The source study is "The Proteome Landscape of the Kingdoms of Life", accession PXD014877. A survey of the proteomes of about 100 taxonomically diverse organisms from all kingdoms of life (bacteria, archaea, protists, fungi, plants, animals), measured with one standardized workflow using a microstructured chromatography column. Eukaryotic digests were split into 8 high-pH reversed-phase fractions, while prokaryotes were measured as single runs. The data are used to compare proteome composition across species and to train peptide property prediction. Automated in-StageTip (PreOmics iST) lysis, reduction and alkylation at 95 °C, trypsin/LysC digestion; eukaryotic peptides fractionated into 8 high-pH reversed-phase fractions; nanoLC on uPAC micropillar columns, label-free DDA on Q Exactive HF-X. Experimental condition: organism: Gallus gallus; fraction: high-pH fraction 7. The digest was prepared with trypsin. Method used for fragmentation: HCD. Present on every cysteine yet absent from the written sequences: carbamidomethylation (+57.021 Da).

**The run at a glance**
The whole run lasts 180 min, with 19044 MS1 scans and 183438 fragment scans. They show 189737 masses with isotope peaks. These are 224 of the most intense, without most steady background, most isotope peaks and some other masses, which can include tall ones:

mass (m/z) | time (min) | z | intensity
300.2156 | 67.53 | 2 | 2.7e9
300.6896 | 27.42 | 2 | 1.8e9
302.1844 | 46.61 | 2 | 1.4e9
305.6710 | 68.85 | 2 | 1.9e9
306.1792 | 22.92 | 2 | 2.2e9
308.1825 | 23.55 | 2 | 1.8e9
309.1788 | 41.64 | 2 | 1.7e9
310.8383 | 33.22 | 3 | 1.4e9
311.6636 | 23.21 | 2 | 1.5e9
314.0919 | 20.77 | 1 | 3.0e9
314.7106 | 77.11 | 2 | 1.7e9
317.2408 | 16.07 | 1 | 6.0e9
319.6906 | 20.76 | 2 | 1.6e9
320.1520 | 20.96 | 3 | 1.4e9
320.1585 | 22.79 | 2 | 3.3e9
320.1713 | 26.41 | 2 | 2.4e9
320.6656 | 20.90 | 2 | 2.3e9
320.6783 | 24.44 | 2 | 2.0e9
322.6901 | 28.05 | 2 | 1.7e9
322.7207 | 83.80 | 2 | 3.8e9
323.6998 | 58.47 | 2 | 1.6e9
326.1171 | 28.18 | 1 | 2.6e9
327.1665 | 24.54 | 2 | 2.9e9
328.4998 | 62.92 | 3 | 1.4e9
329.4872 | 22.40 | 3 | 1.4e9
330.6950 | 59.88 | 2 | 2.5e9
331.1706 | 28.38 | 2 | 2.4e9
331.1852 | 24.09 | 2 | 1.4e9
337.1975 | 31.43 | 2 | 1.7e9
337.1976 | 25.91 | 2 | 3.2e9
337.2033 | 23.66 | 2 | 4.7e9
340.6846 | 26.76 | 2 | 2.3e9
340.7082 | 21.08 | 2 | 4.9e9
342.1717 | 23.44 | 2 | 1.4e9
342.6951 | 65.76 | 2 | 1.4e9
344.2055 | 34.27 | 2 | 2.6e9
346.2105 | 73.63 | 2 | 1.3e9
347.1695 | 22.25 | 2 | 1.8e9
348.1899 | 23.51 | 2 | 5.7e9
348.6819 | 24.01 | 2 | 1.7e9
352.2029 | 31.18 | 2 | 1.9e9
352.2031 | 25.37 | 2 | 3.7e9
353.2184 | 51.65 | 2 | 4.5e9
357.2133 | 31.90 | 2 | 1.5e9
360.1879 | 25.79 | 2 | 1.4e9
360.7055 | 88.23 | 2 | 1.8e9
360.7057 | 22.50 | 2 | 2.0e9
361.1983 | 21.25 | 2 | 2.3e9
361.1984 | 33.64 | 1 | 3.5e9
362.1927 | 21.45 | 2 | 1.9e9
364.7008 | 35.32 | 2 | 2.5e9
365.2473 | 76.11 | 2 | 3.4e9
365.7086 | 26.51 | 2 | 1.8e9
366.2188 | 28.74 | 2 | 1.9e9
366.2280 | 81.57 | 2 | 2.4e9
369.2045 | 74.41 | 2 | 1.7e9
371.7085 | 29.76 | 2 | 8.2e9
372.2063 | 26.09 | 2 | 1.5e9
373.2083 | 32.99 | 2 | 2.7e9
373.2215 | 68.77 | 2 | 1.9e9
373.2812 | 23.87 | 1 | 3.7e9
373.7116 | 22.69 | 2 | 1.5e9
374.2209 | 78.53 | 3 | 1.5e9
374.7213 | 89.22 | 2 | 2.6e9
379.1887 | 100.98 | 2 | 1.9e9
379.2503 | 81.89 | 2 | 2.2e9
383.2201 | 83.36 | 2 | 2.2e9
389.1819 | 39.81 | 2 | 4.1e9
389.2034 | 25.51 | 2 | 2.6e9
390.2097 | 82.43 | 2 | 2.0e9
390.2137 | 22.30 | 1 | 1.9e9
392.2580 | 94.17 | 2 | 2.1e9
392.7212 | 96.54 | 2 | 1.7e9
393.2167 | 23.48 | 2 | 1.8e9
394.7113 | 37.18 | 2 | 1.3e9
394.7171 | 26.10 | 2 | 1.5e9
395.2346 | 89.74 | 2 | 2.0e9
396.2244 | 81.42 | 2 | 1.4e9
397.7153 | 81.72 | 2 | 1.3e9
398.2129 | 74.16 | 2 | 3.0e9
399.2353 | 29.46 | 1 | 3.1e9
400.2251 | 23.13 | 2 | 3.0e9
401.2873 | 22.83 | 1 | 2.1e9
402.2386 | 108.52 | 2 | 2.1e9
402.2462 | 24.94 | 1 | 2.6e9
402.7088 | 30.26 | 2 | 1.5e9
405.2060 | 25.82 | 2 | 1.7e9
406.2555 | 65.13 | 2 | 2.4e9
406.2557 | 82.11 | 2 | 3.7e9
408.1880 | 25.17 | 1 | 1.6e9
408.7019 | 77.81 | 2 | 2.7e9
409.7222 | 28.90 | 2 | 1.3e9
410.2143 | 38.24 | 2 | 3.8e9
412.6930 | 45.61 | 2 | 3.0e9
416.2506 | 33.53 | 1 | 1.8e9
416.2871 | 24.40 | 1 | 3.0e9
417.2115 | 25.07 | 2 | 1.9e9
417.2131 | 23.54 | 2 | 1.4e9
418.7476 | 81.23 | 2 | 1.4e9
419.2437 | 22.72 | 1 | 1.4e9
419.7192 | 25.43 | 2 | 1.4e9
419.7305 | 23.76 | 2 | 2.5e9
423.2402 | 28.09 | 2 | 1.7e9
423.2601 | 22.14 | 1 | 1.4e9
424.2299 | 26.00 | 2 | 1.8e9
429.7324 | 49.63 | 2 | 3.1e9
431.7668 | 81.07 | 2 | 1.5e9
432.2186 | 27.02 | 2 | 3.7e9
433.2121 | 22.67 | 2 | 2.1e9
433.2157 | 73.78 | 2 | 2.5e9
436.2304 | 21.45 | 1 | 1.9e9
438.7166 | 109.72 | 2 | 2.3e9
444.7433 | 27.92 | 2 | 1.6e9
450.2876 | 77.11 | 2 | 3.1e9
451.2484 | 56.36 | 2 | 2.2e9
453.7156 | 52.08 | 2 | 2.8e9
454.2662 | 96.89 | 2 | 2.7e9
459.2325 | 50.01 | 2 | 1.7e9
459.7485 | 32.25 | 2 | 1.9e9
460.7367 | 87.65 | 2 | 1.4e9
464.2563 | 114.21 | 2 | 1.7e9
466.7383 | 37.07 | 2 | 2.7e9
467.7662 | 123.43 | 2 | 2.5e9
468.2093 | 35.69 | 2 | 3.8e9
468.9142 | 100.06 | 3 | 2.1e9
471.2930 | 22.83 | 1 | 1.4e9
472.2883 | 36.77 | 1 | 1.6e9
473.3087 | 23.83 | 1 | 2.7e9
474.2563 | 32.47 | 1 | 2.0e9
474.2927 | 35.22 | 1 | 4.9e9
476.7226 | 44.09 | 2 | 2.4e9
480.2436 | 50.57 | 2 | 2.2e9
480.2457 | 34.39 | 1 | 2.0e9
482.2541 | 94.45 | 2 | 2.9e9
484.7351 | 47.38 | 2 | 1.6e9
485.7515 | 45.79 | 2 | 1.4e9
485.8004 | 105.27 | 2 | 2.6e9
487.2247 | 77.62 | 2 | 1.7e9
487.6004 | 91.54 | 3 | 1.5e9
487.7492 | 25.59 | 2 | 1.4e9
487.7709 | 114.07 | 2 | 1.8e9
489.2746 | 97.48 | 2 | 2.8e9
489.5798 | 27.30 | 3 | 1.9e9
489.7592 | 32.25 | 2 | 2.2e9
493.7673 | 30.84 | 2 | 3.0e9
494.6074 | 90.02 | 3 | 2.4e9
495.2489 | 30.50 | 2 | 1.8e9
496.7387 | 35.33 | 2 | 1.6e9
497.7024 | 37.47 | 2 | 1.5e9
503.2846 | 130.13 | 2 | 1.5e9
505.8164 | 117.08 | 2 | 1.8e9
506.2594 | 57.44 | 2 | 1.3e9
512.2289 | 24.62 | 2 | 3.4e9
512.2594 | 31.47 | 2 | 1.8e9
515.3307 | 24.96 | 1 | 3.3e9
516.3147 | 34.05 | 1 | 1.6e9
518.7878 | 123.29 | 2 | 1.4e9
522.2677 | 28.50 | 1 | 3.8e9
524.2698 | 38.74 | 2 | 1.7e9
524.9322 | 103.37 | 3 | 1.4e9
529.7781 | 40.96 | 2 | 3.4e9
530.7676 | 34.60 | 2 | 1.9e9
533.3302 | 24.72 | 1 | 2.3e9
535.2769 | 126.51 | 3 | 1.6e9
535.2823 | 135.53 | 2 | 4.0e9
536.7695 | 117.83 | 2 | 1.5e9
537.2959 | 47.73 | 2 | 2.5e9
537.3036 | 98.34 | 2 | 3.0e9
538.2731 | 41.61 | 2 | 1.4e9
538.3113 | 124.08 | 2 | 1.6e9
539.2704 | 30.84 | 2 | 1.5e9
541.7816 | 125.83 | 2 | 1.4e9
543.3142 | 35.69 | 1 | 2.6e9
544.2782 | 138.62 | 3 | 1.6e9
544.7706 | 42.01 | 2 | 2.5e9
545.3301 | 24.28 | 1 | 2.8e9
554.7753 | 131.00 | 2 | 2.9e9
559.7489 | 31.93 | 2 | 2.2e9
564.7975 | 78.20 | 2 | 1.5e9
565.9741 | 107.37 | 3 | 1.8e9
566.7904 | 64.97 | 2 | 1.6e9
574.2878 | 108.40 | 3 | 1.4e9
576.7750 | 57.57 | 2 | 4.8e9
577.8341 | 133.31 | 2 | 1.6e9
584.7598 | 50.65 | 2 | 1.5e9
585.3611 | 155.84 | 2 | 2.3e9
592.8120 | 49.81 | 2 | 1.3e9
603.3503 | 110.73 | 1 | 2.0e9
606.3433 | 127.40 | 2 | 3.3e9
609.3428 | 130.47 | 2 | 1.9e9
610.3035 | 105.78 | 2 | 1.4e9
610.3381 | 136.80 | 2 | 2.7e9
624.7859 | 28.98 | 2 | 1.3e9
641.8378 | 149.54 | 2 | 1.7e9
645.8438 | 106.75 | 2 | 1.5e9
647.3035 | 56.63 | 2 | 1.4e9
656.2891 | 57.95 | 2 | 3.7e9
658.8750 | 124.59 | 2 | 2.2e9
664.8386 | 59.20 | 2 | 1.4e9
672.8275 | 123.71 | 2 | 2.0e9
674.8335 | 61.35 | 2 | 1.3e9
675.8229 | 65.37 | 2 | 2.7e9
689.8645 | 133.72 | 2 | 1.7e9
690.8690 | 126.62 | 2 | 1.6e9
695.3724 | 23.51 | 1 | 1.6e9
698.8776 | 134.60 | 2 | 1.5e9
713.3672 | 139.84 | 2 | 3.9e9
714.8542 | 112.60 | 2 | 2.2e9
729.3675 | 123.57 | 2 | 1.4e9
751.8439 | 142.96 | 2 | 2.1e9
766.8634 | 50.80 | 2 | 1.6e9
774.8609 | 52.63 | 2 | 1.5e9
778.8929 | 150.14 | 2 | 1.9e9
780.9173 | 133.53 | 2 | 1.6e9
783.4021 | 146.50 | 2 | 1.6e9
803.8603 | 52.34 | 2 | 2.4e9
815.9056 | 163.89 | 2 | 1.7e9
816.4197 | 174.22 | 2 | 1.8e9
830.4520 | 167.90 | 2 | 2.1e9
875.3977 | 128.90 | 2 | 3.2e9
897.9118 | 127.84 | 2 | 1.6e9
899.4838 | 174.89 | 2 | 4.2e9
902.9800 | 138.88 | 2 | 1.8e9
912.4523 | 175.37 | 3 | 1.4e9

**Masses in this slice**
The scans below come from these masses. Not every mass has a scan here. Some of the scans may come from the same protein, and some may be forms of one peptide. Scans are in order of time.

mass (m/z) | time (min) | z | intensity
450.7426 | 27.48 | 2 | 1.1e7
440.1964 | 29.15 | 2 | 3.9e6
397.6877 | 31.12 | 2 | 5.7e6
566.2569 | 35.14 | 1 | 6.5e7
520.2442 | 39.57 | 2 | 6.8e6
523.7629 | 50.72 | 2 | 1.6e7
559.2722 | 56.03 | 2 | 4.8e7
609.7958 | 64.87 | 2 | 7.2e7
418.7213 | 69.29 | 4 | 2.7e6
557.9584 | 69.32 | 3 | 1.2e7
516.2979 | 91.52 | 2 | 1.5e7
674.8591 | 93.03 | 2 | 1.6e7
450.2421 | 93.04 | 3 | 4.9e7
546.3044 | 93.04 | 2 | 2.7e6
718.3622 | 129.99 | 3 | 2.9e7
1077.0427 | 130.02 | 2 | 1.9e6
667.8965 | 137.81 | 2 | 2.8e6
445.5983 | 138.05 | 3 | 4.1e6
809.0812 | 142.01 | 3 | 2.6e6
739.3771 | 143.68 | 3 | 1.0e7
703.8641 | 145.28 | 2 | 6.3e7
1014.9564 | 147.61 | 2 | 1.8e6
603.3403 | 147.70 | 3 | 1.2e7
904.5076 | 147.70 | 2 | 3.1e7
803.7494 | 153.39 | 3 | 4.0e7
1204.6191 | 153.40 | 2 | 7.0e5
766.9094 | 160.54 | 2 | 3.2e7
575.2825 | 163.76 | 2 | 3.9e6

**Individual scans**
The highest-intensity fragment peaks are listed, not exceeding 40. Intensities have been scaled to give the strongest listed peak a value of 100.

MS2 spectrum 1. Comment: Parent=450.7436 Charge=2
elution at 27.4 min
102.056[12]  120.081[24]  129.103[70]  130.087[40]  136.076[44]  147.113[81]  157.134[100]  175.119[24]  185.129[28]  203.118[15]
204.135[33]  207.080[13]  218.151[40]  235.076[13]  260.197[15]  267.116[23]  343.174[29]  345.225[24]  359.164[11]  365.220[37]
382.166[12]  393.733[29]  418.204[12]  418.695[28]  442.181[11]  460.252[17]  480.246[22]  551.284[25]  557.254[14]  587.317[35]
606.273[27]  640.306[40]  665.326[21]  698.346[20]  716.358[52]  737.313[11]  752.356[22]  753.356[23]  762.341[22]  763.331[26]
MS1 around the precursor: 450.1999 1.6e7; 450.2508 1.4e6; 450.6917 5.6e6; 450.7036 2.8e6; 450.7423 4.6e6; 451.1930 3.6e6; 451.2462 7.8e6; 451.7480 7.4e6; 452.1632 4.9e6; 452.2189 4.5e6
Fragment assignments: y1 at 147.113; y2 at 218.151; y6 at 587.317; y7 at 716.358; b2 at 185.129; y1-H2O at 129.103; y1-NH3 at 130.087; y7-H2O at 698.346; b7-H2O at 665.326; a2 at 157.134; immonium E at 102.056
What it could be:
- AIEGPSQAK 99%
Protein: Filamin B (FLNB, A0A1D5NYG3)

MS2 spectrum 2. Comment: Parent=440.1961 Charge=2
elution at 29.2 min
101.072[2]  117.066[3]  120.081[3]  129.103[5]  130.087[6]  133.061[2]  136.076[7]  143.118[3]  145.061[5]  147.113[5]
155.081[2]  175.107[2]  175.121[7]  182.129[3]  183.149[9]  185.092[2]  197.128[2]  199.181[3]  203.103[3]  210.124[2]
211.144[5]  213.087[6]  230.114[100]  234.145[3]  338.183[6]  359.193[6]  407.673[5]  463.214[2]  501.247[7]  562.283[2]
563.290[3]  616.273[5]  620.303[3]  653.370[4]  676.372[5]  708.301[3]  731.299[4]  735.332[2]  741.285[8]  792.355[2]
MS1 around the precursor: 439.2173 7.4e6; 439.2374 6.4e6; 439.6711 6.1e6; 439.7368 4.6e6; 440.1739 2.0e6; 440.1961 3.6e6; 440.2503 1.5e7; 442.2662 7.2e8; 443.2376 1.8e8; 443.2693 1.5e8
Fragment assignments: y1 at 147.113; y3 at 359.193; y5 at 620.303; y6 at 735.332; y7 at 792.355; b2 at 145.061; y1-H2O at 129.103; y1-NH3 at 130.087; a2 at 117.066; immonium F at 120.081
What it could be:
- SGDFNPDK 90%
Protein: Filamin B (FLNB, A0A1D5NYG3)

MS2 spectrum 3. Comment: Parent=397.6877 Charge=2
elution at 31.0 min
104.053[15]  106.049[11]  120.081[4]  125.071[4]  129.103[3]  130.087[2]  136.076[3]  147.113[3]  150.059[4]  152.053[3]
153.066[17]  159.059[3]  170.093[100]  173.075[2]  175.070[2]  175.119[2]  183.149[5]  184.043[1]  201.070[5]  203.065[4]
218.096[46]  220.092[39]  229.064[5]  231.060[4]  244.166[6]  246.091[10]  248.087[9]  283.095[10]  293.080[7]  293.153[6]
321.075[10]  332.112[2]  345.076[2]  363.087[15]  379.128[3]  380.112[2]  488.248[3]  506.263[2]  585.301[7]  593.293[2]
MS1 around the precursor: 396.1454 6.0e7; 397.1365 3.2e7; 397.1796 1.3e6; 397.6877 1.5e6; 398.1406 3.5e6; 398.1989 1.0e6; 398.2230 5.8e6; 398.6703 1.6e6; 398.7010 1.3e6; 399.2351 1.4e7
Fragment assignments: y1 at 147.113; y2 at 244.166; y4 at 506.263; y5 at 593.293; y1-H2O at 129.103; y1-NH3 at 130.087; y4-H2O at 488.248; immonium F at 120.081
What it could be:
- NSSDFPK 90%
Protein: Filamin B (FLNB, A0A1D5NYG3)

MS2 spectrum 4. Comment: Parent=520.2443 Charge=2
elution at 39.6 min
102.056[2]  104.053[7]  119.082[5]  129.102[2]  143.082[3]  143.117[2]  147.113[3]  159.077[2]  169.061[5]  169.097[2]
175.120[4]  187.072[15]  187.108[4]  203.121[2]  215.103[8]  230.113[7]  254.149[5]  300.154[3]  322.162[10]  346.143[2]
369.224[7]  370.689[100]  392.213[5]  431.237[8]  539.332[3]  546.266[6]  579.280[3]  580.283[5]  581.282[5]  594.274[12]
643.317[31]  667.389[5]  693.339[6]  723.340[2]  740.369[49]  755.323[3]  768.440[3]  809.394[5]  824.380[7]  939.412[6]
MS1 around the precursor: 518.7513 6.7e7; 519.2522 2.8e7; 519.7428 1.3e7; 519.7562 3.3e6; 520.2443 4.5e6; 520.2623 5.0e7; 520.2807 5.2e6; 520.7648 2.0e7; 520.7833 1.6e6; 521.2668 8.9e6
Fragment assignments: y1 at 147.113; y4 at 392.213; y6 at 594.274; y7 at 693.339; y8 at 824.380; y9 at 939.412; b2 at 215.103; b3 at 346.143; y1-H2O at 129.102; a2 at 187.108; immonium M at 104.053
What it could be:
- VDMVSDTGSK picked at isotope +1 99%
Protein: Filamin B (FLNB, A0A1D5NYG3)

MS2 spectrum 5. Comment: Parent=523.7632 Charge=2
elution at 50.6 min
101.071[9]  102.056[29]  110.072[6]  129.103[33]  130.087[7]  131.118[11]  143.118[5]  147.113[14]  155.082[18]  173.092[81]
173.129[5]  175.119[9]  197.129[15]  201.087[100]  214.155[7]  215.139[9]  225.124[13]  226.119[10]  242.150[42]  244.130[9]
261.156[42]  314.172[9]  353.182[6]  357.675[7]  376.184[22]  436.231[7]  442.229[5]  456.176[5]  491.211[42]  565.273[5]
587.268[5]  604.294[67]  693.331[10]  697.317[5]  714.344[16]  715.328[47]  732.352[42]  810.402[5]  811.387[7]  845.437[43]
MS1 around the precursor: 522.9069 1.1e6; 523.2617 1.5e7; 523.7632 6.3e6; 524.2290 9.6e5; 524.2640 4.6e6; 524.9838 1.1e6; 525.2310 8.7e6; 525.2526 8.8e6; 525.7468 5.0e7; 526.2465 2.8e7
Fragment assignments: y1 at 147.113; y2 at 261.156; y3 at 376.184; y4 at 491.211; y5 at 604.294; y6 at 732.352; y7 at 845.437; b2 at 201.087; b3 at 314.172; b4 at 442.229; y1-H2O at 129.103; y1-NH3 at 130.087; y2-NH3 at 244.130; y5-NH3 at 587.268; y6-H2O at 714.344; y6-NH3 at 715.328; y6-H2O 2+ at 357.675; a2 at 173.092; internal-IQ-CO at 214.155; internal-IQ at 242.150; immonium Q at 101.071; immonium E at 102.056
What it could be:
- AEIQIDDNK picked at isotope +1 99%
Protein: Filamin B (FLNB, A0A1D5NYG3)

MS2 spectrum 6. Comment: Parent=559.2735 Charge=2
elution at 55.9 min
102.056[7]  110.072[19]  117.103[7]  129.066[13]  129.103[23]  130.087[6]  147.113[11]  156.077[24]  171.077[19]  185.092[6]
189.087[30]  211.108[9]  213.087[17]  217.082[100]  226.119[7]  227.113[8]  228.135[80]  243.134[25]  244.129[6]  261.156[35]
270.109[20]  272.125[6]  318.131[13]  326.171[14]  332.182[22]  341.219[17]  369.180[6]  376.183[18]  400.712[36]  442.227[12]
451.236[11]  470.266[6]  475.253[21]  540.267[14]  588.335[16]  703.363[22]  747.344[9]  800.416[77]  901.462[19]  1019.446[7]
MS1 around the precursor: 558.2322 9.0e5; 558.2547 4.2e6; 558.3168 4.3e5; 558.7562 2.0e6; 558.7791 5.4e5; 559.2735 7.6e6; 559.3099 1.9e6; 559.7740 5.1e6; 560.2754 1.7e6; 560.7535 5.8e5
Fragment assignments: y1 at 147.113; y2 at 261.156; y3 at 376.183; y4 at 475.253; y5 at 588.335; y6 at 703.363; y7 at 800.416; y7 2+ at 400.712; y8 at 901.462; y8 2+ at 451.236; b2 at 217.082; b3 at 318.131; y1-H2O at 129.103; y1-NH3 at 130.087; y2-NH3 at 244.129; y8-H2O 2+ at 442.227; a2 at 189.087; internal-PD-CO at 185.092; internal-PD at 213.087; internal-PDI at 326.171; internal-PDIVD at 540.267
What it could be:
- TDTPDIVDNK 99%
Protein: Filamin B (FLNB, A0A1D5NYG3)

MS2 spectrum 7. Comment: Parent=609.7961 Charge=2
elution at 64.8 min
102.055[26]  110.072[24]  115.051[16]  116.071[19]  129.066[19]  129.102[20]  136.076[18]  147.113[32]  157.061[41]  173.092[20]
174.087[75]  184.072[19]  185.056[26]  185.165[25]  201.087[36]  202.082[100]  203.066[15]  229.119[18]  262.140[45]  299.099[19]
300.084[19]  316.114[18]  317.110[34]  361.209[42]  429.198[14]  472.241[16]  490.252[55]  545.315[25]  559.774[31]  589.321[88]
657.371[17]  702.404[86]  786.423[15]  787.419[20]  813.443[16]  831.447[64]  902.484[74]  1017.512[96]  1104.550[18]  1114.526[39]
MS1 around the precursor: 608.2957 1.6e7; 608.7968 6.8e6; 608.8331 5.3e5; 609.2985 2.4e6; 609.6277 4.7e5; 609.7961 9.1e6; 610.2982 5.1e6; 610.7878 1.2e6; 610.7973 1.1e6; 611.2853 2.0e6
Fragment assignments: y1 at 147.113; y2 at 262.140; y3 at 361.209; y4 at 490.252; y5 at 589.321; y6 at 702.404; y7 at 831.447; y8 at 902.484; y9 at 1017.512; y10 at 1104.550; b2 at 202.082; b3 at 317.110; y1-H2O at 129.102; y4-H2O at 472.241; y7-H2O at 813.443; b2-H2O at 184.072; b2-NH3 at 185.056; b3-H2O at 299.099; b3-NH3 at 300.084; a2 at 174.087; internal-AE-CO at 173.092; internal-AE at 201.087; internal-SD at 203.066; internal-VE at 229.119; internal-DAE at 316.114; internal-DAEI at 429.198; immonium E at 102.055
What it could be:
- NSDAEIVEVDK 99%
Protein: Filamin B (FLNB, A0A1D5NYG3)

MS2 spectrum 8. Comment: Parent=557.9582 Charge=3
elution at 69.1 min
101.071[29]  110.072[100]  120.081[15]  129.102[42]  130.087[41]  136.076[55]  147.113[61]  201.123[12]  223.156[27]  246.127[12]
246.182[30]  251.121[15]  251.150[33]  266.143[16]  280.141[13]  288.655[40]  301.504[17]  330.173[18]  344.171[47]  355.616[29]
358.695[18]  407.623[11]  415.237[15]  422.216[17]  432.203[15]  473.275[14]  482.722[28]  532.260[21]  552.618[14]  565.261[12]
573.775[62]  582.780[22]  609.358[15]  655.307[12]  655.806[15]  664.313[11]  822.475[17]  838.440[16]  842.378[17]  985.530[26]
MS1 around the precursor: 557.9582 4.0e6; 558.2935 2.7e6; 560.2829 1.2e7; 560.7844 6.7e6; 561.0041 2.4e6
Fragment assignments: y1 at 147.113; y2 at 246.182; y5 at 609.358; y7 at 822.475; y8 at 985.530; b2 at 251.150; b4 at 422.216; b5 2+ at 280.141; b6 2+ at 344.171; b8 2+ at 482.722; b9 2+ at 532.260; b10 2+ at 582.780; b11 2+ at 664.313; y1-H2O at 129.102; y1-NH3 at 130.087; b10-H2O 2+ at 573.775; b11-H2O 2+ at 655.307; b11-NH3 2+ at 655.806; a2 at 223.156; internal-VT at 201.123; immonium Q at 101.071; immonium H at 110.072; immonium Y at 136.076
What it could be:
- HLGNHQYNVTYVVK 99%
Protein: Filamin B (FLNB, A0A1D5NYG3)

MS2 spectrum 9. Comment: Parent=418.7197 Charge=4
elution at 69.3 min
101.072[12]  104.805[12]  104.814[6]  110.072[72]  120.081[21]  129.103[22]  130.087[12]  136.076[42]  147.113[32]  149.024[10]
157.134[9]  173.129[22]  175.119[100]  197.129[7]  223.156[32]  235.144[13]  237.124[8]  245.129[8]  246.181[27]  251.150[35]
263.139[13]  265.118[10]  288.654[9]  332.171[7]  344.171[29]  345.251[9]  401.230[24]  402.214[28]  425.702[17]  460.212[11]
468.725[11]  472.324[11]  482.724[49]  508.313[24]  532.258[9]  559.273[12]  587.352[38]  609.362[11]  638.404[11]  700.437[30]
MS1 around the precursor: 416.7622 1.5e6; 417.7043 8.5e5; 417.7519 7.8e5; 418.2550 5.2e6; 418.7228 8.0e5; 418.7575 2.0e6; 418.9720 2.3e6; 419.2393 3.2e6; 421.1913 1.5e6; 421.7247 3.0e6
Same neutral mass as scan 8, in a different charge state and at about the same time. The peaks in common include scan 8's b2, b6 2+, b8 2+, b9 2+, y1, y2 and y5.
Fragment assignments: y1 at 147.113; y2 at 246.181; y3 at 345.251; y3 2+ at 173.129; y4 at 508.313; y5 at 609.362; b2 at 251.150; b5 at 559.273; b6 2+ at 344.171; b7 2+ at 425.702; b8 2+ at 482.724; b9 2+ at 532.258; y1-H2O at 129.103; y1-NH3 at 130.087; a2 at 223.156; internal-YV-CO at 235.144; internal-TY-CO at 237.124; internal-YV at 263.139; internal-TY at 265.118; immonium Q at 101.072; immonium H at 110.072; immonium Y at 136.076
What it could be:
- HLGNHQYNVTYVVK 99%
Protein: Filamin B (FLNB, A0A1D5NYG3)

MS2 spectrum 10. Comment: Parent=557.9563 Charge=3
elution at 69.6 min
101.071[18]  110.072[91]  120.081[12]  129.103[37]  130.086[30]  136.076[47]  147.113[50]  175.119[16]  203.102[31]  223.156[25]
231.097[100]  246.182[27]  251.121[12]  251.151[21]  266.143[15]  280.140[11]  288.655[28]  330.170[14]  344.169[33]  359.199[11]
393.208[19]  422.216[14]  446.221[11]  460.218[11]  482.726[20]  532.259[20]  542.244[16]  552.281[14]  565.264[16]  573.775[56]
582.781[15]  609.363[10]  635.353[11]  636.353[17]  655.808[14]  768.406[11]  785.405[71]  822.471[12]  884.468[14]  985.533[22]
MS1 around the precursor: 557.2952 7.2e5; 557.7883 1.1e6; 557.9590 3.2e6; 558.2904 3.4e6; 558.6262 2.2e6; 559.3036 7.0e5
The same neutral mass as scan 9, in a different charge state and at about the same time. The peaks in common include that scan's b2, b6 2+, b8 2+, b9 2+, y1, y2 and y5.
Fragment assignments: y1 at 147.113; y2 at 246.182; y5 at 609.363; y7 at 822.471; y8 at 985.533; b2 at 251.151; b4 at 422.216; b5 2+ at 280.140; b6 2+ at 344.169; b8 2+ at 482.726; b9 2+ at 532.259; b10 2+ at 582.781; y1-H2O at 129.103; y1-NH3 at 130.086; b5-NH3 at 542.244; b10-H2O 2+ at 573.775; b11-NH3 2+ at 655.808; a2 at 223.156; precursor-NH3 3+ at 552.281; immonium Q at 101.071; immonium H at 110.072; immonium Y at 136.076
What it could be:
- HLGNHQYNVTYVVK 99%
Protein: Filamin B (FLNB, A0A1D5NYG3)

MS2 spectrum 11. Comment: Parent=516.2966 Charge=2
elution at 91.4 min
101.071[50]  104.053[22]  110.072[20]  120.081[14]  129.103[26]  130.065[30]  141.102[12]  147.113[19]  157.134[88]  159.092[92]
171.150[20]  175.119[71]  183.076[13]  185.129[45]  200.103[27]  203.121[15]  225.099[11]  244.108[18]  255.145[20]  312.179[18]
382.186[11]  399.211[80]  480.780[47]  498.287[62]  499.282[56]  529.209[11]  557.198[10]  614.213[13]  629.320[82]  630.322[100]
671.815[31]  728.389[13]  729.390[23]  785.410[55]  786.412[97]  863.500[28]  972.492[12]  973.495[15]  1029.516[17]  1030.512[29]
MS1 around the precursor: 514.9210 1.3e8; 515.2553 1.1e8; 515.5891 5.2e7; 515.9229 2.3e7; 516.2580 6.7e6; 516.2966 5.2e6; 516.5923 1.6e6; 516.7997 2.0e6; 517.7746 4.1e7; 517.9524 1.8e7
Fragment assignments: y1 at 147.113; y8 at 863.500; y9 2+ at 480.780; b7 at 729.390; b8 at 786.412; y1-H2O at 129.103; a2 at 141.102
What it could be:
- APGNYLIGVK 99%
Protein: Filamin B (FLNB, A0A1D5NYG3)

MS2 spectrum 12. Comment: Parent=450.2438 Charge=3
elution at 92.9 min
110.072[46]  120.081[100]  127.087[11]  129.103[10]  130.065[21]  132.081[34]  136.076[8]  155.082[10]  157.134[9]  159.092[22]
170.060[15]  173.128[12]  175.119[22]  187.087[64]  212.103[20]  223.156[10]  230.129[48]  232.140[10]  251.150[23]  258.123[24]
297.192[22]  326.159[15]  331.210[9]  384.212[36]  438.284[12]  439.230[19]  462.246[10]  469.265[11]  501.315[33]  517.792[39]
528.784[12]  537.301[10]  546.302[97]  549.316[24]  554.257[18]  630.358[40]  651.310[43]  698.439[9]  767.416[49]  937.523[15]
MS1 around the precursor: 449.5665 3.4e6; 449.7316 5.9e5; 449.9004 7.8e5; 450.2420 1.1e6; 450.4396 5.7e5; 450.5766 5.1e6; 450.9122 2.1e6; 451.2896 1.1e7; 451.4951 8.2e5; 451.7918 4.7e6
Fragment assignments: y1 at 175.119; y2 at 232.140; y3 at 331.210; y5 at 501.315; y6 at 630.358; y7 at 767.416; y7 2+ at 384.212; y9 at 937.523; y9 2+ at 469.265; y10 2+ at 517.792; y11 2+ at 546.302; b2 at 258.123; y11-H2O 2+ at 537.301; a2 at 230.129; internal-GP-CO at 127.087; internal-GP at 155.082; internal-GPG at 212.103; internal-LH-CO at 223.156; internal-LH at 251.150; immonium H at 110.072; immonium W at 159.092
What it could be:
- AWGPGLHEGIVGR 99%
Protein: Filamin B (FLNB, A0A1D5NYG3)

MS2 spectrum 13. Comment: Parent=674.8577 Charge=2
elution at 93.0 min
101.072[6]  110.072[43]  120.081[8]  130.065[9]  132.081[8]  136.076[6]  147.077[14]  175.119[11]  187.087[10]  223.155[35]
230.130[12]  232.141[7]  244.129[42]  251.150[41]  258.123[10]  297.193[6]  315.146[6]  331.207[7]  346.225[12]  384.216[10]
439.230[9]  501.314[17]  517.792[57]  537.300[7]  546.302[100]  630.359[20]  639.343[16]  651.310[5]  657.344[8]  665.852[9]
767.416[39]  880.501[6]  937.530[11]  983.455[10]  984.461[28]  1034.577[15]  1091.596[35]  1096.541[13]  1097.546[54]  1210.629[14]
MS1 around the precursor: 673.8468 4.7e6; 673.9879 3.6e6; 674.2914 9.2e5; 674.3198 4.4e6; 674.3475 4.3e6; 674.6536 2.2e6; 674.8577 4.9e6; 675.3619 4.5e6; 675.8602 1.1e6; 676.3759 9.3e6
The same neutral mass as scan 12, at another charge and at about the same time. Shared peaks include scan 12's y3, y5, y6, y7, y7 2+, y9, y10 2+ and y11 2+.
Fragment assignments: y1 at 175.119; y2 at 232.141; y3 at 331.207; y5 at 501.314; y6 at 630.359; y7 at 767.416; y7 2+ at 384.216; y8 at 880.501; y9 at 937.530; y10 at 1034.577; y10 2+ at 517.792; y11 at 1091.596; y11 2+ at 546.302; y12 2+ at 639.343; b2 at 258.123; b3 at 315.146; y11-H2O 2+ at 537.300; a2 at 230.130; precursor-H2O 2+ at 665.852; internal-LH-CO at 223.155; internal-LH at 251.150; immonium H at 110.072
What it could be:
- AWGPGLHEGIVGR 99%
Protein: Filamin B (FLNB, A0A1D5NYG3)

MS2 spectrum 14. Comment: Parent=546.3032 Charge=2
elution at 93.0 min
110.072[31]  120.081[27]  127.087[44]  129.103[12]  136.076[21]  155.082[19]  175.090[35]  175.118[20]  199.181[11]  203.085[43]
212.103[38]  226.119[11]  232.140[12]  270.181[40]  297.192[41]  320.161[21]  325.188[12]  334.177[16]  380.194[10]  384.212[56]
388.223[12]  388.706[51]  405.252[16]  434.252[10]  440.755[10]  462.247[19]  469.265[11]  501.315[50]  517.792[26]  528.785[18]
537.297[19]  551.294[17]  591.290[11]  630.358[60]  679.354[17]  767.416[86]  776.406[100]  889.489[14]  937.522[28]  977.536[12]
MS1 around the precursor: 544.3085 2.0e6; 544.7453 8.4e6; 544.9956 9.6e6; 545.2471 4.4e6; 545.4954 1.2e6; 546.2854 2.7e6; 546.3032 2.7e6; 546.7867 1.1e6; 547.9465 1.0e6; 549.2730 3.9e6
Against scan 13, this peptide measures about 257.11 Da lighter. The two peak together, so the shorter may have broken off the longer in the ion source. The peaks in common include scan 13's y1, y2, y5, y6, y7, y7 2+, y9 and y10 2+.
Fragment assignments: y1 at 175.118; y2 at 232.140; y5 at 501.315; y6 at 630.358; y7 at 767.416; y7 2+ at 384.212; y8 2+ at 440.755; y9 at 937.522; y9 2+ at 469.265; y10 2+ at 517.792; b2 at 155.082; b3 at 212.103; b4 at 325.188; b5 at 462.247; b6 at 591.290; a2 at 127.087; a4 at 297.192; a5 at 434.252; precursor-H2O 2+ at 537.297; internal-GIV at 270.181; internal-LHE at 380.194; immonium H at 110.072
What it could be:
- GPGLHEGIVGR 99%
Protein: Filamin B (FLNB, A0A1D5NYG3)

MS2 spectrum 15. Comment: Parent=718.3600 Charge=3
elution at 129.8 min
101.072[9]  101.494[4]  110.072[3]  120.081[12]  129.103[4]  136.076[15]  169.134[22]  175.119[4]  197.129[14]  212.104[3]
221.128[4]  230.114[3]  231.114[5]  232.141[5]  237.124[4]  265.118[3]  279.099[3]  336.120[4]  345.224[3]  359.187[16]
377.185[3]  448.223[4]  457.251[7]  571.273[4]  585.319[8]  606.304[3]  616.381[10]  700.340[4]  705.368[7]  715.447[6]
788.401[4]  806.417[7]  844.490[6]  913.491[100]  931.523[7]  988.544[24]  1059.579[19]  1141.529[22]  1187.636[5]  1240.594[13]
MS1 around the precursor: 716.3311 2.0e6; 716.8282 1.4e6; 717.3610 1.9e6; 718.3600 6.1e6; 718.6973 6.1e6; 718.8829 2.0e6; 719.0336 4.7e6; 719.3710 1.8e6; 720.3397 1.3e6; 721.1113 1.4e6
Fragment assignments: y1 at 175.119; y6 2+ at 359.187; y8 at 913.491; y8 2+ at 457.251; b6 at 606.304; b7 at 705.368; b8 at 806.417; b11 at 1141.529; b11 2+ at 571.273; b12 at 1240.594; y6-NH3 at 700.340; b8-H2O at 788.401; internal-VP-CO at 169.134; internal-VP at 197.129; internal-PN at 212.104; internal-TY-CO at 237.124; internal-TY at 265.118; internal-YD at 279.099; internal-YDG at 336.120; immonium H at 110.072; immonium F at 120.081; immonium Y at 136.076
What it could be:
- GPHTVNVTYDGVPVPNSPFR 90%
Protein: Filamin B (FLNB, A0A1D5NYG3)

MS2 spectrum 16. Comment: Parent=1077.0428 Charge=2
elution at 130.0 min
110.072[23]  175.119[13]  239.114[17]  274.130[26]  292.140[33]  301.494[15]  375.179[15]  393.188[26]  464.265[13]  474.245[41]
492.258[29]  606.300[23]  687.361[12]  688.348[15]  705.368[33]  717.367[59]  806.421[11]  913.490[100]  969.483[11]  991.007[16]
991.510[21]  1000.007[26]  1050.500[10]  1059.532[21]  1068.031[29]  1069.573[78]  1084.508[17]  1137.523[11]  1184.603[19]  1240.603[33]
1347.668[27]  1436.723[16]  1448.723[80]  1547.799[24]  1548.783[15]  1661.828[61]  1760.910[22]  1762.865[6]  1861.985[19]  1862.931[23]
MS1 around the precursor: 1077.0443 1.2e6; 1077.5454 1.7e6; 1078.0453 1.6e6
Same neutral mass as scan 15, at another charge and at about the same time. Shared peaks include that scan's b6, b7, b8, b12, y1 and y8.
Fragment assignments: y1 at 175.119; y6 at 717.367; y8 at 913.490; y10 at 1069.573; y11 at 1184.603; y12 at 1347.668; y13 at 1448.723; y14 at 1547.799; y15 at 1661.828; y16 at 1760.910; y18 2+ at 1000.007; b3 at 292.140; b4 at 393.188; b5 at 492.258; b6 at 606.300; b7 at 705.368; b8 at 806.421; b9 at 969.483; b10 at 1084.508; b12 at 1240.603; b14 at 1436.723; y18-H2O 2+ at 991.007; b3-H2O at 274.130; b4-H2O at 375.179; b5-H2O at 474.245; b7-H2O at 687.361; b7-NH3 at 688.348; a5 at 464.265; precursor-H2O 2+ at 1068.031; internal-HT at 239.114; immonium H at 110.072; y18-H2O 2+ isotope at 991.510
What it could be:
- GPHTVNVTYDGVPVPNSPFR 99%
Protein: Filamin B (FLNB, A0A1D5NYG3)

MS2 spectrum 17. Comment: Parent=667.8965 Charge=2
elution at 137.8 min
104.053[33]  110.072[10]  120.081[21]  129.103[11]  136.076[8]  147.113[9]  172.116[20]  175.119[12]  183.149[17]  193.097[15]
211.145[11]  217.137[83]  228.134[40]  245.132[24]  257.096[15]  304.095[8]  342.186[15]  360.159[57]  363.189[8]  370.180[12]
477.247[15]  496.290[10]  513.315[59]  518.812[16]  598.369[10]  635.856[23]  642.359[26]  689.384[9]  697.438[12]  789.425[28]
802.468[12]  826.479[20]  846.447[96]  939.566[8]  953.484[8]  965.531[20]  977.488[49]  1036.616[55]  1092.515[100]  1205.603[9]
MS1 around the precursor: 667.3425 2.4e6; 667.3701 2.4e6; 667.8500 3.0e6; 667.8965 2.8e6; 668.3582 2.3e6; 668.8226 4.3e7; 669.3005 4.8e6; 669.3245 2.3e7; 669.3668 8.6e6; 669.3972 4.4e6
Fragment assignments: y1 at 175.119; y6 at 598.369; y7 at 697.438; y8 at 826.479; y9 at 939.566; y10 at 1036.616; y10 2+ at 518.812; b3 at 228.134
What it could be:
- AGVAPLEVVVAGPR 99%
Protein: Filamin B (FLNB, A0A1D5NYG3)

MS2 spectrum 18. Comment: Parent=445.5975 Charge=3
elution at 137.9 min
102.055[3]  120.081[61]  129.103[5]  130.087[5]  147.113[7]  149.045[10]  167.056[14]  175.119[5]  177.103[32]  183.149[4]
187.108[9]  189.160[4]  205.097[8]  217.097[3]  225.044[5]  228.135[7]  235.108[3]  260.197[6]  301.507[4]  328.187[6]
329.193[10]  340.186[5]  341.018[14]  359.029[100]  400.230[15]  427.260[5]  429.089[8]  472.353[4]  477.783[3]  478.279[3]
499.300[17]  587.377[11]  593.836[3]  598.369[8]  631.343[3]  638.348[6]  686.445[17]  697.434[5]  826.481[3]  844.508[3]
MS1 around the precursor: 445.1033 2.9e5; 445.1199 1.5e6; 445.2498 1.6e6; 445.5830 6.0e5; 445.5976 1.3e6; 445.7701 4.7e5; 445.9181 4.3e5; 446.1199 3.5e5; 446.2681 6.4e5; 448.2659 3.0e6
Same neutral mass as scan 17, in a different charge state and at about the same time. Shared peaks include that scan's b3, y1, y6, y7 and y8.
Fragment assignments: y1 at 175.119; y3 at 329.193; y4 at 400.230; y5 at 499.300; y6 at 598.369; y7 at 697.434; y8 at 826.481; b3 at 228.135; b7 at 638.348; immonium E at 102.055
What it could be:
- AGVAPLEVVVAGPR 99%
Protein: Filamin B (FLNB, A0A1D5NYG3)

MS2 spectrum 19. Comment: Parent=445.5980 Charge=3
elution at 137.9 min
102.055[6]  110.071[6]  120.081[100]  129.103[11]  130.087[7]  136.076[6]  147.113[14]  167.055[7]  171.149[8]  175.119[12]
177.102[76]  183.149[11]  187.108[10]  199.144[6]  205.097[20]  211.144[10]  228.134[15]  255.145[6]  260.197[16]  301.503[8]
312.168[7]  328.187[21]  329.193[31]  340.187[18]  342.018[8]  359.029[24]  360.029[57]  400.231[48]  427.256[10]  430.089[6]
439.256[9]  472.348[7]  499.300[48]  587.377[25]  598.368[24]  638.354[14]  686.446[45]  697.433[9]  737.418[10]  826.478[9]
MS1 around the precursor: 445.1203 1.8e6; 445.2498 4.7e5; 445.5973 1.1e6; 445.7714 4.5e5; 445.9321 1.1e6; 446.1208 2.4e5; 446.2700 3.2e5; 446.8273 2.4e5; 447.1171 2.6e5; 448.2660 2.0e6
Same precursor as scan 18 and at about the same time. The peaks in common include scan 18's b7, y1, y3, y4, y5, y6, y7 and y8.
Fragment assignments: y1 at 175.119; y3 at 329.193; y4 at 400.231; y5 at 499.300; y6 at 598.368; y7 at 697.433; y8 at 826.478; b3 at 228.134; b7 at 638.354; b8 at 737.418; y2-NH3 at 255.145; y3-NH3 at 312.168; internal-EVV at 328.187; internal-PLE at 340.187; internal-EVVV at 427.256; internal-PLEV at 439.256; immonium E at 102.055
What it could be:
- AGVAPLEVVVAGPR 99%
Protein: Filamin B (FLNB, A0A1D5NYG3)

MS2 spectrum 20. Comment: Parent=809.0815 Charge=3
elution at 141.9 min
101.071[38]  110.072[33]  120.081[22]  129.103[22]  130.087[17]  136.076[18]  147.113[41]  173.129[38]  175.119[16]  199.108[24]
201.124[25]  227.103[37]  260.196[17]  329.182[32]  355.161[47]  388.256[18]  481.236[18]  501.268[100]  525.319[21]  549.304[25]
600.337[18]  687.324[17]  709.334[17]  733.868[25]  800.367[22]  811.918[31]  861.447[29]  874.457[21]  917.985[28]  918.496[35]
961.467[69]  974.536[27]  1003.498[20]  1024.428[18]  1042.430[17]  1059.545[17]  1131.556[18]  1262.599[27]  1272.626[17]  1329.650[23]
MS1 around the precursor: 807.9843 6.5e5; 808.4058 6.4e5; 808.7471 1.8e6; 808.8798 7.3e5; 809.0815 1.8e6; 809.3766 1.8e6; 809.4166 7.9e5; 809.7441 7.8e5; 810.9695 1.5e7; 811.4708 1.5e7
Fragment assignments: y1 at 147.113; y2 at 260.196; y8 at 961.467; y8 2+ at 481.236; y11 at 1272.626; y12 at 1329.650; y13 2+ at 733.868; y15 2+ at 811.918; y16 2+ at 861.447; y17 2+ at 917.985; y18 2+ at 974.536; y1-H2O at 129.103; y1-NH3 at 130.087; a2 at 101.071; immonium H at 110.072
What it could be:
- AGSNM[+15.9949]LLVGVHGPTIPCEEVSIK picked at isotope +1 90%
Protein: Filamin B (FLNB, A0A1D5NYG3)

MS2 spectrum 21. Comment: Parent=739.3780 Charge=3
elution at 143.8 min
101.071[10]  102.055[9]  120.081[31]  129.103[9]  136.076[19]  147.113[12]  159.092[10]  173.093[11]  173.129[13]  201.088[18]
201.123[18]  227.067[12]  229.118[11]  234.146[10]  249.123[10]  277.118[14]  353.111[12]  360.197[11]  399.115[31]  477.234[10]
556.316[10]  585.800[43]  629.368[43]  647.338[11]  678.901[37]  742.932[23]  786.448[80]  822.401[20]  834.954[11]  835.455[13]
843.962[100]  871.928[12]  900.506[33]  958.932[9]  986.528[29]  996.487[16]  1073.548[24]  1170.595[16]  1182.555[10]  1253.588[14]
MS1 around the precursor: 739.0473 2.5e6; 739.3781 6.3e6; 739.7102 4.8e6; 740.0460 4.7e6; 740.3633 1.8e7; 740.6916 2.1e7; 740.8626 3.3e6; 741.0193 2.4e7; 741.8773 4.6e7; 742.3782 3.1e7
Fragment assignments: y12 2+ at 629.368; y13 2+ at 678.901; y14 2+ at 742.932; y15 2+ at 786.448; y16 2+ at 843.962; y17 2+ at 900.506; y19 2+ at 986.528; y16-H2O 2+ at 834.954; y16-NH3 2+ at 835.455; b2-H2O at 227.067; b4-H2O at 399.115; a1 at 102.055; internal-DL at 229.118; immonium Q at 101.071
What it could be:
- EDGDLDSQVSSAGLSTILRPR 90%
Protein: HCLS1 associated protein X-1 (HAX1, A0A8V1ADJ7)
Apparently also in the isolation window: VTFEVYVQADAPHGVAWDSK (3+, m/z 740.36): y1 at 147.113; b2 at 201.123; y2 at 234.146; b4 at 477.234; y9 at 996.487; y11 at 1182.555; y12 at 1253.588

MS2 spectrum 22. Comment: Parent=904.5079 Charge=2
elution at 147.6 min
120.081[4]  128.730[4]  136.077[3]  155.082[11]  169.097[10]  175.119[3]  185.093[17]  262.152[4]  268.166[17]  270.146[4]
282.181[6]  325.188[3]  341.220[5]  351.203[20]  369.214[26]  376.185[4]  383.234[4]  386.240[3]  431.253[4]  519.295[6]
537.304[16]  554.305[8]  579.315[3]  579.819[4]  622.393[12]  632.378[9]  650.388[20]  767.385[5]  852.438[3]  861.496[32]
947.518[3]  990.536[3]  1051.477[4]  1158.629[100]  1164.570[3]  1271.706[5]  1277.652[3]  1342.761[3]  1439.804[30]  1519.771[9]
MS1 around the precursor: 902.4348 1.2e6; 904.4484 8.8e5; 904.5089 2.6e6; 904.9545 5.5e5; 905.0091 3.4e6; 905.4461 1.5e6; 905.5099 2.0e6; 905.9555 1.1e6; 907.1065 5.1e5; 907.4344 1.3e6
Fragment assignments: y1 at 175.119; y6 at 554.305; y9 at 861.496; y9 2+ at 431.253; y10 at 990.536; y12 at 1158.629; y12 2+ at 579.819; y13 at 1271.706; y14 at 1342.761; y15 at 1439.804; b2 at 155.082; b3 at 268.166; b4 at 369.214; b6 at 537.304; b7 at 650.388; b10 at 947.518; b4-H2O at 351.203; b6-H2O at 519.295; b7-H2O at 632.378; a4 at 341.220; a7 at 622.393; internal-PA at 169.097; internal-TPA at 270.146; internal-PAI at 282.181; internal-PAIPAE at 579.315
What it could be:
- PGLTPAIPAEPPLPGPGAR 99%
Protein: HCLS1 associated protein X-1 (HAX1, A0A8V1ADJ7)

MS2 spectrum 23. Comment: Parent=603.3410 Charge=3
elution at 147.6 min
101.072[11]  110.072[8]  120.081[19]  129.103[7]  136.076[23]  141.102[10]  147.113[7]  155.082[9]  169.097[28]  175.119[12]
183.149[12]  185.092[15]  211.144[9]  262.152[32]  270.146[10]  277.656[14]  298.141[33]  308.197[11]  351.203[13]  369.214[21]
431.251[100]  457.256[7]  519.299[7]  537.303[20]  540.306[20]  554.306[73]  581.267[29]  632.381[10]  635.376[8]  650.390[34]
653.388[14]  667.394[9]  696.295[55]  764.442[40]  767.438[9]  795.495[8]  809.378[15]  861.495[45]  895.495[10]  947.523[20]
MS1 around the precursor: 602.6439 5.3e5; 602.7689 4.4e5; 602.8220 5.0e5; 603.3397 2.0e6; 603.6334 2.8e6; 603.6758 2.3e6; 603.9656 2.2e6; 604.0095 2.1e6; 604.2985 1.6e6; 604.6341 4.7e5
Same neutral mass as scan 22, at another charge and at about the same time. Shared peaks include that scan's b4, b6, b7, b10, y1, y6, y9 and y9 2+.
Fragment assignments: y1 at 175.119; y5 at 457.256; y6 at 554.306; y6 2+ at 277.656; y7 at 667.394; y8 at 764.442; y9 at 861.495; y9 2+ at 431.251; b2 at 155.082; b4 at 369.214; b6 at 537.303; b7 at 650.390; b10 at 947.523; b4-H2O at 351.203; b6-H2O at 519.299; b7-H2O at 632.381; internal-PA-CO at 141.102; internal-PA at 169.097; internal-IP-CO at 183.149; internal-IP at 211.144; internal-TPA at 270.146; internal-PAE at 298.141; internal-PPL at 308.197
What it could be:
- PGLTPAIPAEPPLPGPGAR 99%
Protein: HCLS1 associated protein X-1 (HAX1, A0A8V1ADJ7)

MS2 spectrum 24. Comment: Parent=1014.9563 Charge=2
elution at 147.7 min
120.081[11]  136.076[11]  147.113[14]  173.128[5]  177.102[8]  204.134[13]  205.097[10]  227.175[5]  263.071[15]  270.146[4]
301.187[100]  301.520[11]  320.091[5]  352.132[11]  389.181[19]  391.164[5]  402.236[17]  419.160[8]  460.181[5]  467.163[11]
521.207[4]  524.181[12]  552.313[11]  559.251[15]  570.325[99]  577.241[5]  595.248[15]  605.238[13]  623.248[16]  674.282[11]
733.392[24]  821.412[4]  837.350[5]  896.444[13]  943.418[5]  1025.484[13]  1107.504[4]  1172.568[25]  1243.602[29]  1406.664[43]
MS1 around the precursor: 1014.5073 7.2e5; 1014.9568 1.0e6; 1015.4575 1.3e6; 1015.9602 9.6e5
Fragment assignments: y1 at 147.113; y2 at 204.134; y3 at 301.187; y4 at 402.236; y6 at 570.325; y7 at 733.392; y8 at 896.444; y9 at 1025.484; y10 at 1172.568; y11 at 1243.602; y12 at 1406.664; b2 at 205.097; b3 at 352.132; b4 at 467.163; b5 at 524.181; b6 at 623.248; y6-H2O at 552.313; b5-CH4SO at 460.181; b6-CH4SO at 559.251; b6-H2O at 605.238; a2 at 177.102; internal-M[+15.9949]D at 263.071; internal-PAT at 270.146; internal-M[+15.9949]DG at 320.091; internal-M[+15.9949]DGV at 419.160; immonium F at 120.081; immonium Y at 136.076
What it could be:
- GFM[+15.9949]DGVYAFEYYPATPGK 99%
Protein: Filamin B (FLNB, A0A1D5NYG3)

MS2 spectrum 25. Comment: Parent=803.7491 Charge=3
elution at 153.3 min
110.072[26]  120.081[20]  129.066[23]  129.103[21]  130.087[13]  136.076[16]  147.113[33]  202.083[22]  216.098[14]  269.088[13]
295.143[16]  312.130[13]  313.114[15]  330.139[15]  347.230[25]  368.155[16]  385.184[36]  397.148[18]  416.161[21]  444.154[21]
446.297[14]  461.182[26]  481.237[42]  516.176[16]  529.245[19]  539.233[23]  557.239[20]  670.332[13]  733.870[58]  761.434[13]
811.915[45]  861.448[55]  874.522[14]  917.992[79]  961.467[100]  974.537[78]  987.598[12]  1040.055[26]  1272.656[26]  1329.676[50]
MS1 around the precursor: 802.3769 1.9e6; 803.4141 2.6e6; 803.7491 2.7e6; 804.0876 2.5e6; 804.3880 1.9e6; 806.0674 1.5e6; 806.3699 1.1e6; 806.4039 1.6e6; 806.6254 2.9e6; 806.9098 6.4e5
Fragment assignments: y1 at 147.113; y3 at 347.230; y4 at 446.297; y8 at 961.467; y8 2+ at 481.237; y11 at 1272.656; y12 at 1329.676; y13 2+ at 733.870; y15 2+ at 811.915; y16 2+ at 861.448; y17 2+ at 917.992; y18 2+ at 974.537; y19 2+ at 1040.055; b2 at 129.066; b3 at 216.098; b4 at 330.139; b5 at 461.182; y1-H2O at 129.103; y1-NH3 at 130.087; b4-H2O at 312.130; b4-NH3 at 313.114; b5-NH3 at 444.154; b6-NH3 at 557.239; internal-SN at 202.083; internal-PCEE at 516.176; immonium H at 110.072
What it could be:
- AGSNMLLVGVHGPTIPCEEVSIK picked at isotope +1 99%
Protein: Filamin B (FLNB, A0A1D5NYG3)

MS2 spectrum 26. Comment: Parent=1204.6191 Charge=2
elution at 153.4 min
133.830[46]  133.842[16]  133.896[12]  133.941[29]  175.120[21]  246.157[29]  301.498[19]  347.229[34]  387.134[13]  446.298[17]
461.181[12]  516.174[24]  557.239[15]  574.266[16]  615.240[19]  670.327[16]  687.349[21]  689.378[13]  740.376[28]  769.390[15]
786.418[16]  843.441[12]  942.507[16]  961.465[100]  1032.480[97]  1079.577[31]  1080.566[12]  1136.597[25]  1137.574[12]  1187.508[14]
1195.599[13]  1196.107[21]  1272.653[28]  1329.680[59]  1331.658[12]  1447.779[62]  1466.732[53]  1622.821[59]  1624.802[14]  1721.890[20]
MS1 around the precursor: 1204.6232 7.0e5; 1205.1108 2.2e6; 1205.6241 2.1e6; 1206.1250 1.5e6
Fragment assignments: y3 at 347.229; y4 at 446.298; y8 at 961.465; y11 at 1272.653; y12 at 1329.680; y13 at 1466.732; y15 at 1622.821; y16 at 1721.890; b5 at 461.181; b6 at 574.266; b7 at 687.349; b8 at 786.418; b9 at 843.441; b10 at 942.507; b11 at 1079.577; b12 at 1136.597; b15 at 1447.779; b6-NH3 at 557.239; b7-NH3 at 670.327; b8-NH3 at 769.390; precursor-NH3 2+ at 1196.107; internal-PCE at 387.134; internal-PCEE at 516.174; internal-PCEEV at 615.240
What it could be:
- AGSNMLLVGVHGPTIPCEEVSIK 99%
Protein: Filamin B (FLNB, A0A1D5NYG3)

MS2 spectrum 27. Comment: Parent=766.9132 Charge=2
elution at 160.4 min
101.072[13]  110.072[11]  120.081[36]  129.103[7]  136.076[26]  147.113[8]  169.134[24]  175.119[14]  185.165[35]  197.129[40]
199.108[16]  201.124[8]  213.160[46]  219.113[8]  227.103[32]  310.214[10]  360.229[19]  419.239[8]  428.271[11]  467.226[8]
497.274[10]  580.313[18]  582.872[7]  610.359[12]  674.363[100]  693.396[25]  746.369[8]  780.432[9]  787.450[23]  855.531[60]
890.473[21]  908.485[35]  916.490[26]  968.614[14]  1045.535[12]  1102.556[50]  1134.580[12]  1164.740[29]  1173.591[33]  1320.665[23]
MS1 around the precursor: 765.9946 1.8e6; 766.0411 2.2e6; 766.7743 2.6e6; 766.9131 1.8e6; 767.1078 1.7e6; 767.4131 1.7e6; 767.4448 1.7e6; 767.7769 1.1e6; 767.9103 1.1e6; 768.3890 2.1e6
Fragment assignments: y1 at 175.119; y3 at 419.239; y6 at 674.363; y7 at 787.450; y8 at 916.490; y9 at 1045.535; y10 at 1102.556; y11 at 1173.591; y12 at 1320.665; b2 at 213.160; b3 at 360.229; b7 at 746.369; a2 at 185.165; internal-FA at 219.113; immonium F at 120.081
What it could be:
- VLFAGEEIPASPFR 90%
Protein: Filamin B (FLNB, A0A1D5NYG3)
Apparently also in the isolation window: VTEHLLSQPEPVIPNTALLVK (3+, m/z 766.77): y1 at 147.113; b2 at 201.124; b4 at 467.226; b5 at 580.313; b6 at 693.396; b7 at 780.432; y8 at 855.531; b8 at 908.485; y9 at 968.614; b10 at 1134.580; y11 at 1164.740

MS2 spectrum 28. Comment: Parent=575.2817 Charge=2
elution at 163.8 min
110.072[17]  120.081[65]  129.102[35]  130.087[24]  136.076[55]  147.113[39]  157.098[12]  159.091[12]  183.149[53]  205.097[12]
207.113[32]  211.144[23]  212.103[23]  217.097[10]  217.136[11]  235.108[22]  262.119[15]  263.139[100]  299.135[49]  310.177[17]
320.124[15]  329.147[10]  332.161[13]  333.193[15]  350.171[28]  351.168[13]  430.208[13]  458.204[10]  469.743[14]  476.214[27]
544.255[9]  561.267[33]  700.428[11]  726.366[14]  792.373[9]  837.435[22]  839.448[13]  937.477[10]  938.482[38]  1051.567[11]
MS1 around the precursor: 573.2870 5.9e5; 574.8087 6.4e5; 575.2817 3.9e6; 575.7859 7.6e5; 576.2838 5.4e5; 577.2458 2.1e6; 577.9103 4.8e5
Fragment assignments: y2 at 263.139; y3 at 350.171; y5 at 561.267; b2 at 205.097; b3 at 262.119; b5 at 476.214; y3-H2O at 332.161; b5-H2O at 458.204; internal-PNS at 299.135; internal-GGVD at 329.147; immonium F at 120.081
What it could be:
- FGGVDIPNSPF 99%
Protein: Filamin B (FLNB, A0A1D5NYG3)

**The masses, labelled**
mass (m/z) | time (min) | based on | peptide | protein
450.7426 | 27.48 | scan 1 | AIEGPSQAK | FLNB
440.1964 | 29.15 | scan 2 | SGDFNPDK | FLNB
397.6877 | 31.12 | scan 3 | NSSDFPK | FLNB
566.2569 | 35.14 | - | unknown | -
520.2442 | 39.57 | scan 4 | VDMVSDTGSK picked at isotope +1 | FLNB
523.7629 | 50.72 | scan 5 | AEIQIDDNK picked at isotope +1 | FLNB
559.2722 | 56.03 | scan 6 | TDTPDIVDNK | FLNB
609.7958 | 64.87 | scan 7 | NSDAEIVEVDK | FLNB
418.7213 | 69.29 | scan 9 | HLGNHQYNVTYVVK | FLNB
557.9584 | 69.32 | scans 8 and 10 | HLGNHQYNVTYVVK | FLNB
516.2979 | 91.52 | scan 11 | APGNYLIGVK | FLNB
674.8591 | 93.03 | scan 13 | AWGPGLHEGIVGR | FLNB
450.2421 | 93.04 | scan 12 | AWGPGLHEGIVGR | FLNB
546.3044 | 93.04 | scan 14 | GPGLHEGIVGR | FLNB
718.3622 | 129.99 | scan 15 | GPHTVNVTYDGVPVPNSPFR | FLNB
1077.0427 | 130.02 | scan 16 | GPHTVNVTYDGVPVPNSPFR | FLNB
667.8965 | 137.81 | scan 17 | AGVAPLEVVVAGPR | FLNB
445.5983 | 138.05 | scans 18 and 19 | AGVAPLEVVVAGPR | FLNB
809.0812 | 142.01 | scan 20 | AGSNM[+15.9949]LLVGVHGPTIPCEEVSIK picked at isotope +1 | FLNB
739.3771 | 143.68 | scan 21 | EDGDLDSQVSSAGLSTILRPR | HAX1
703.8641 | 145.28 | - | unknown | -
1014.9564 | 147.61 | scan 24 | GFM[+15.9949]DGVYAFEYYPATPGK | FLNB
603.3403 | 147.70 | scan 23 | PGLTPAIPAEPPLPGPGAR | HAX1
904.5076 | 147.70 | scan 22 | PGLTPAIPAEPPLPGPGAR | HAX1
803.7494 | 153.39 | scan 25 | AGSNMLLVGVHGPTIPCEEVSIK picked at isotope +1 | FLNB
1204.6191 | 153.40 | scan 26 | AGSNMLLVGVHGPTIPCEEVSIK | FLNB
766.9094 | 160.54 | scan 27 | VLFAGEEIPASPFR | FLNB
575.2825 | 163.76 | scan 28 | FGGVDIPNSPF | FLNB

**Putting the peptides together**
- Scans 1, 2, 3, 4, 5, 6, 7, 8, 9, 10, 11, 12, 13, 14, 15, 16, 17, 18, 19, 20, 24, 25, 26, 27 and 28: 17 peptides of Filamin B (FLNB, A0A1D5NYG3). These scans cover residues 524-541, 573-585, 604-612, 659-666, 842-855, 1187-1205, 1319-1338, 1469-1482, 1497-1503, 1739-1749, 1821-1830, 2190-2200, 2496-2505 and 2590-2626 of its 2652 residues.
- Scans 21, 22 and 23: 2 peptides of HCLS1 associated protein X-1 (HAX1, A0A8V1ADJ7). These scans cover residues 100-118 and 154-174 of its 329 residues.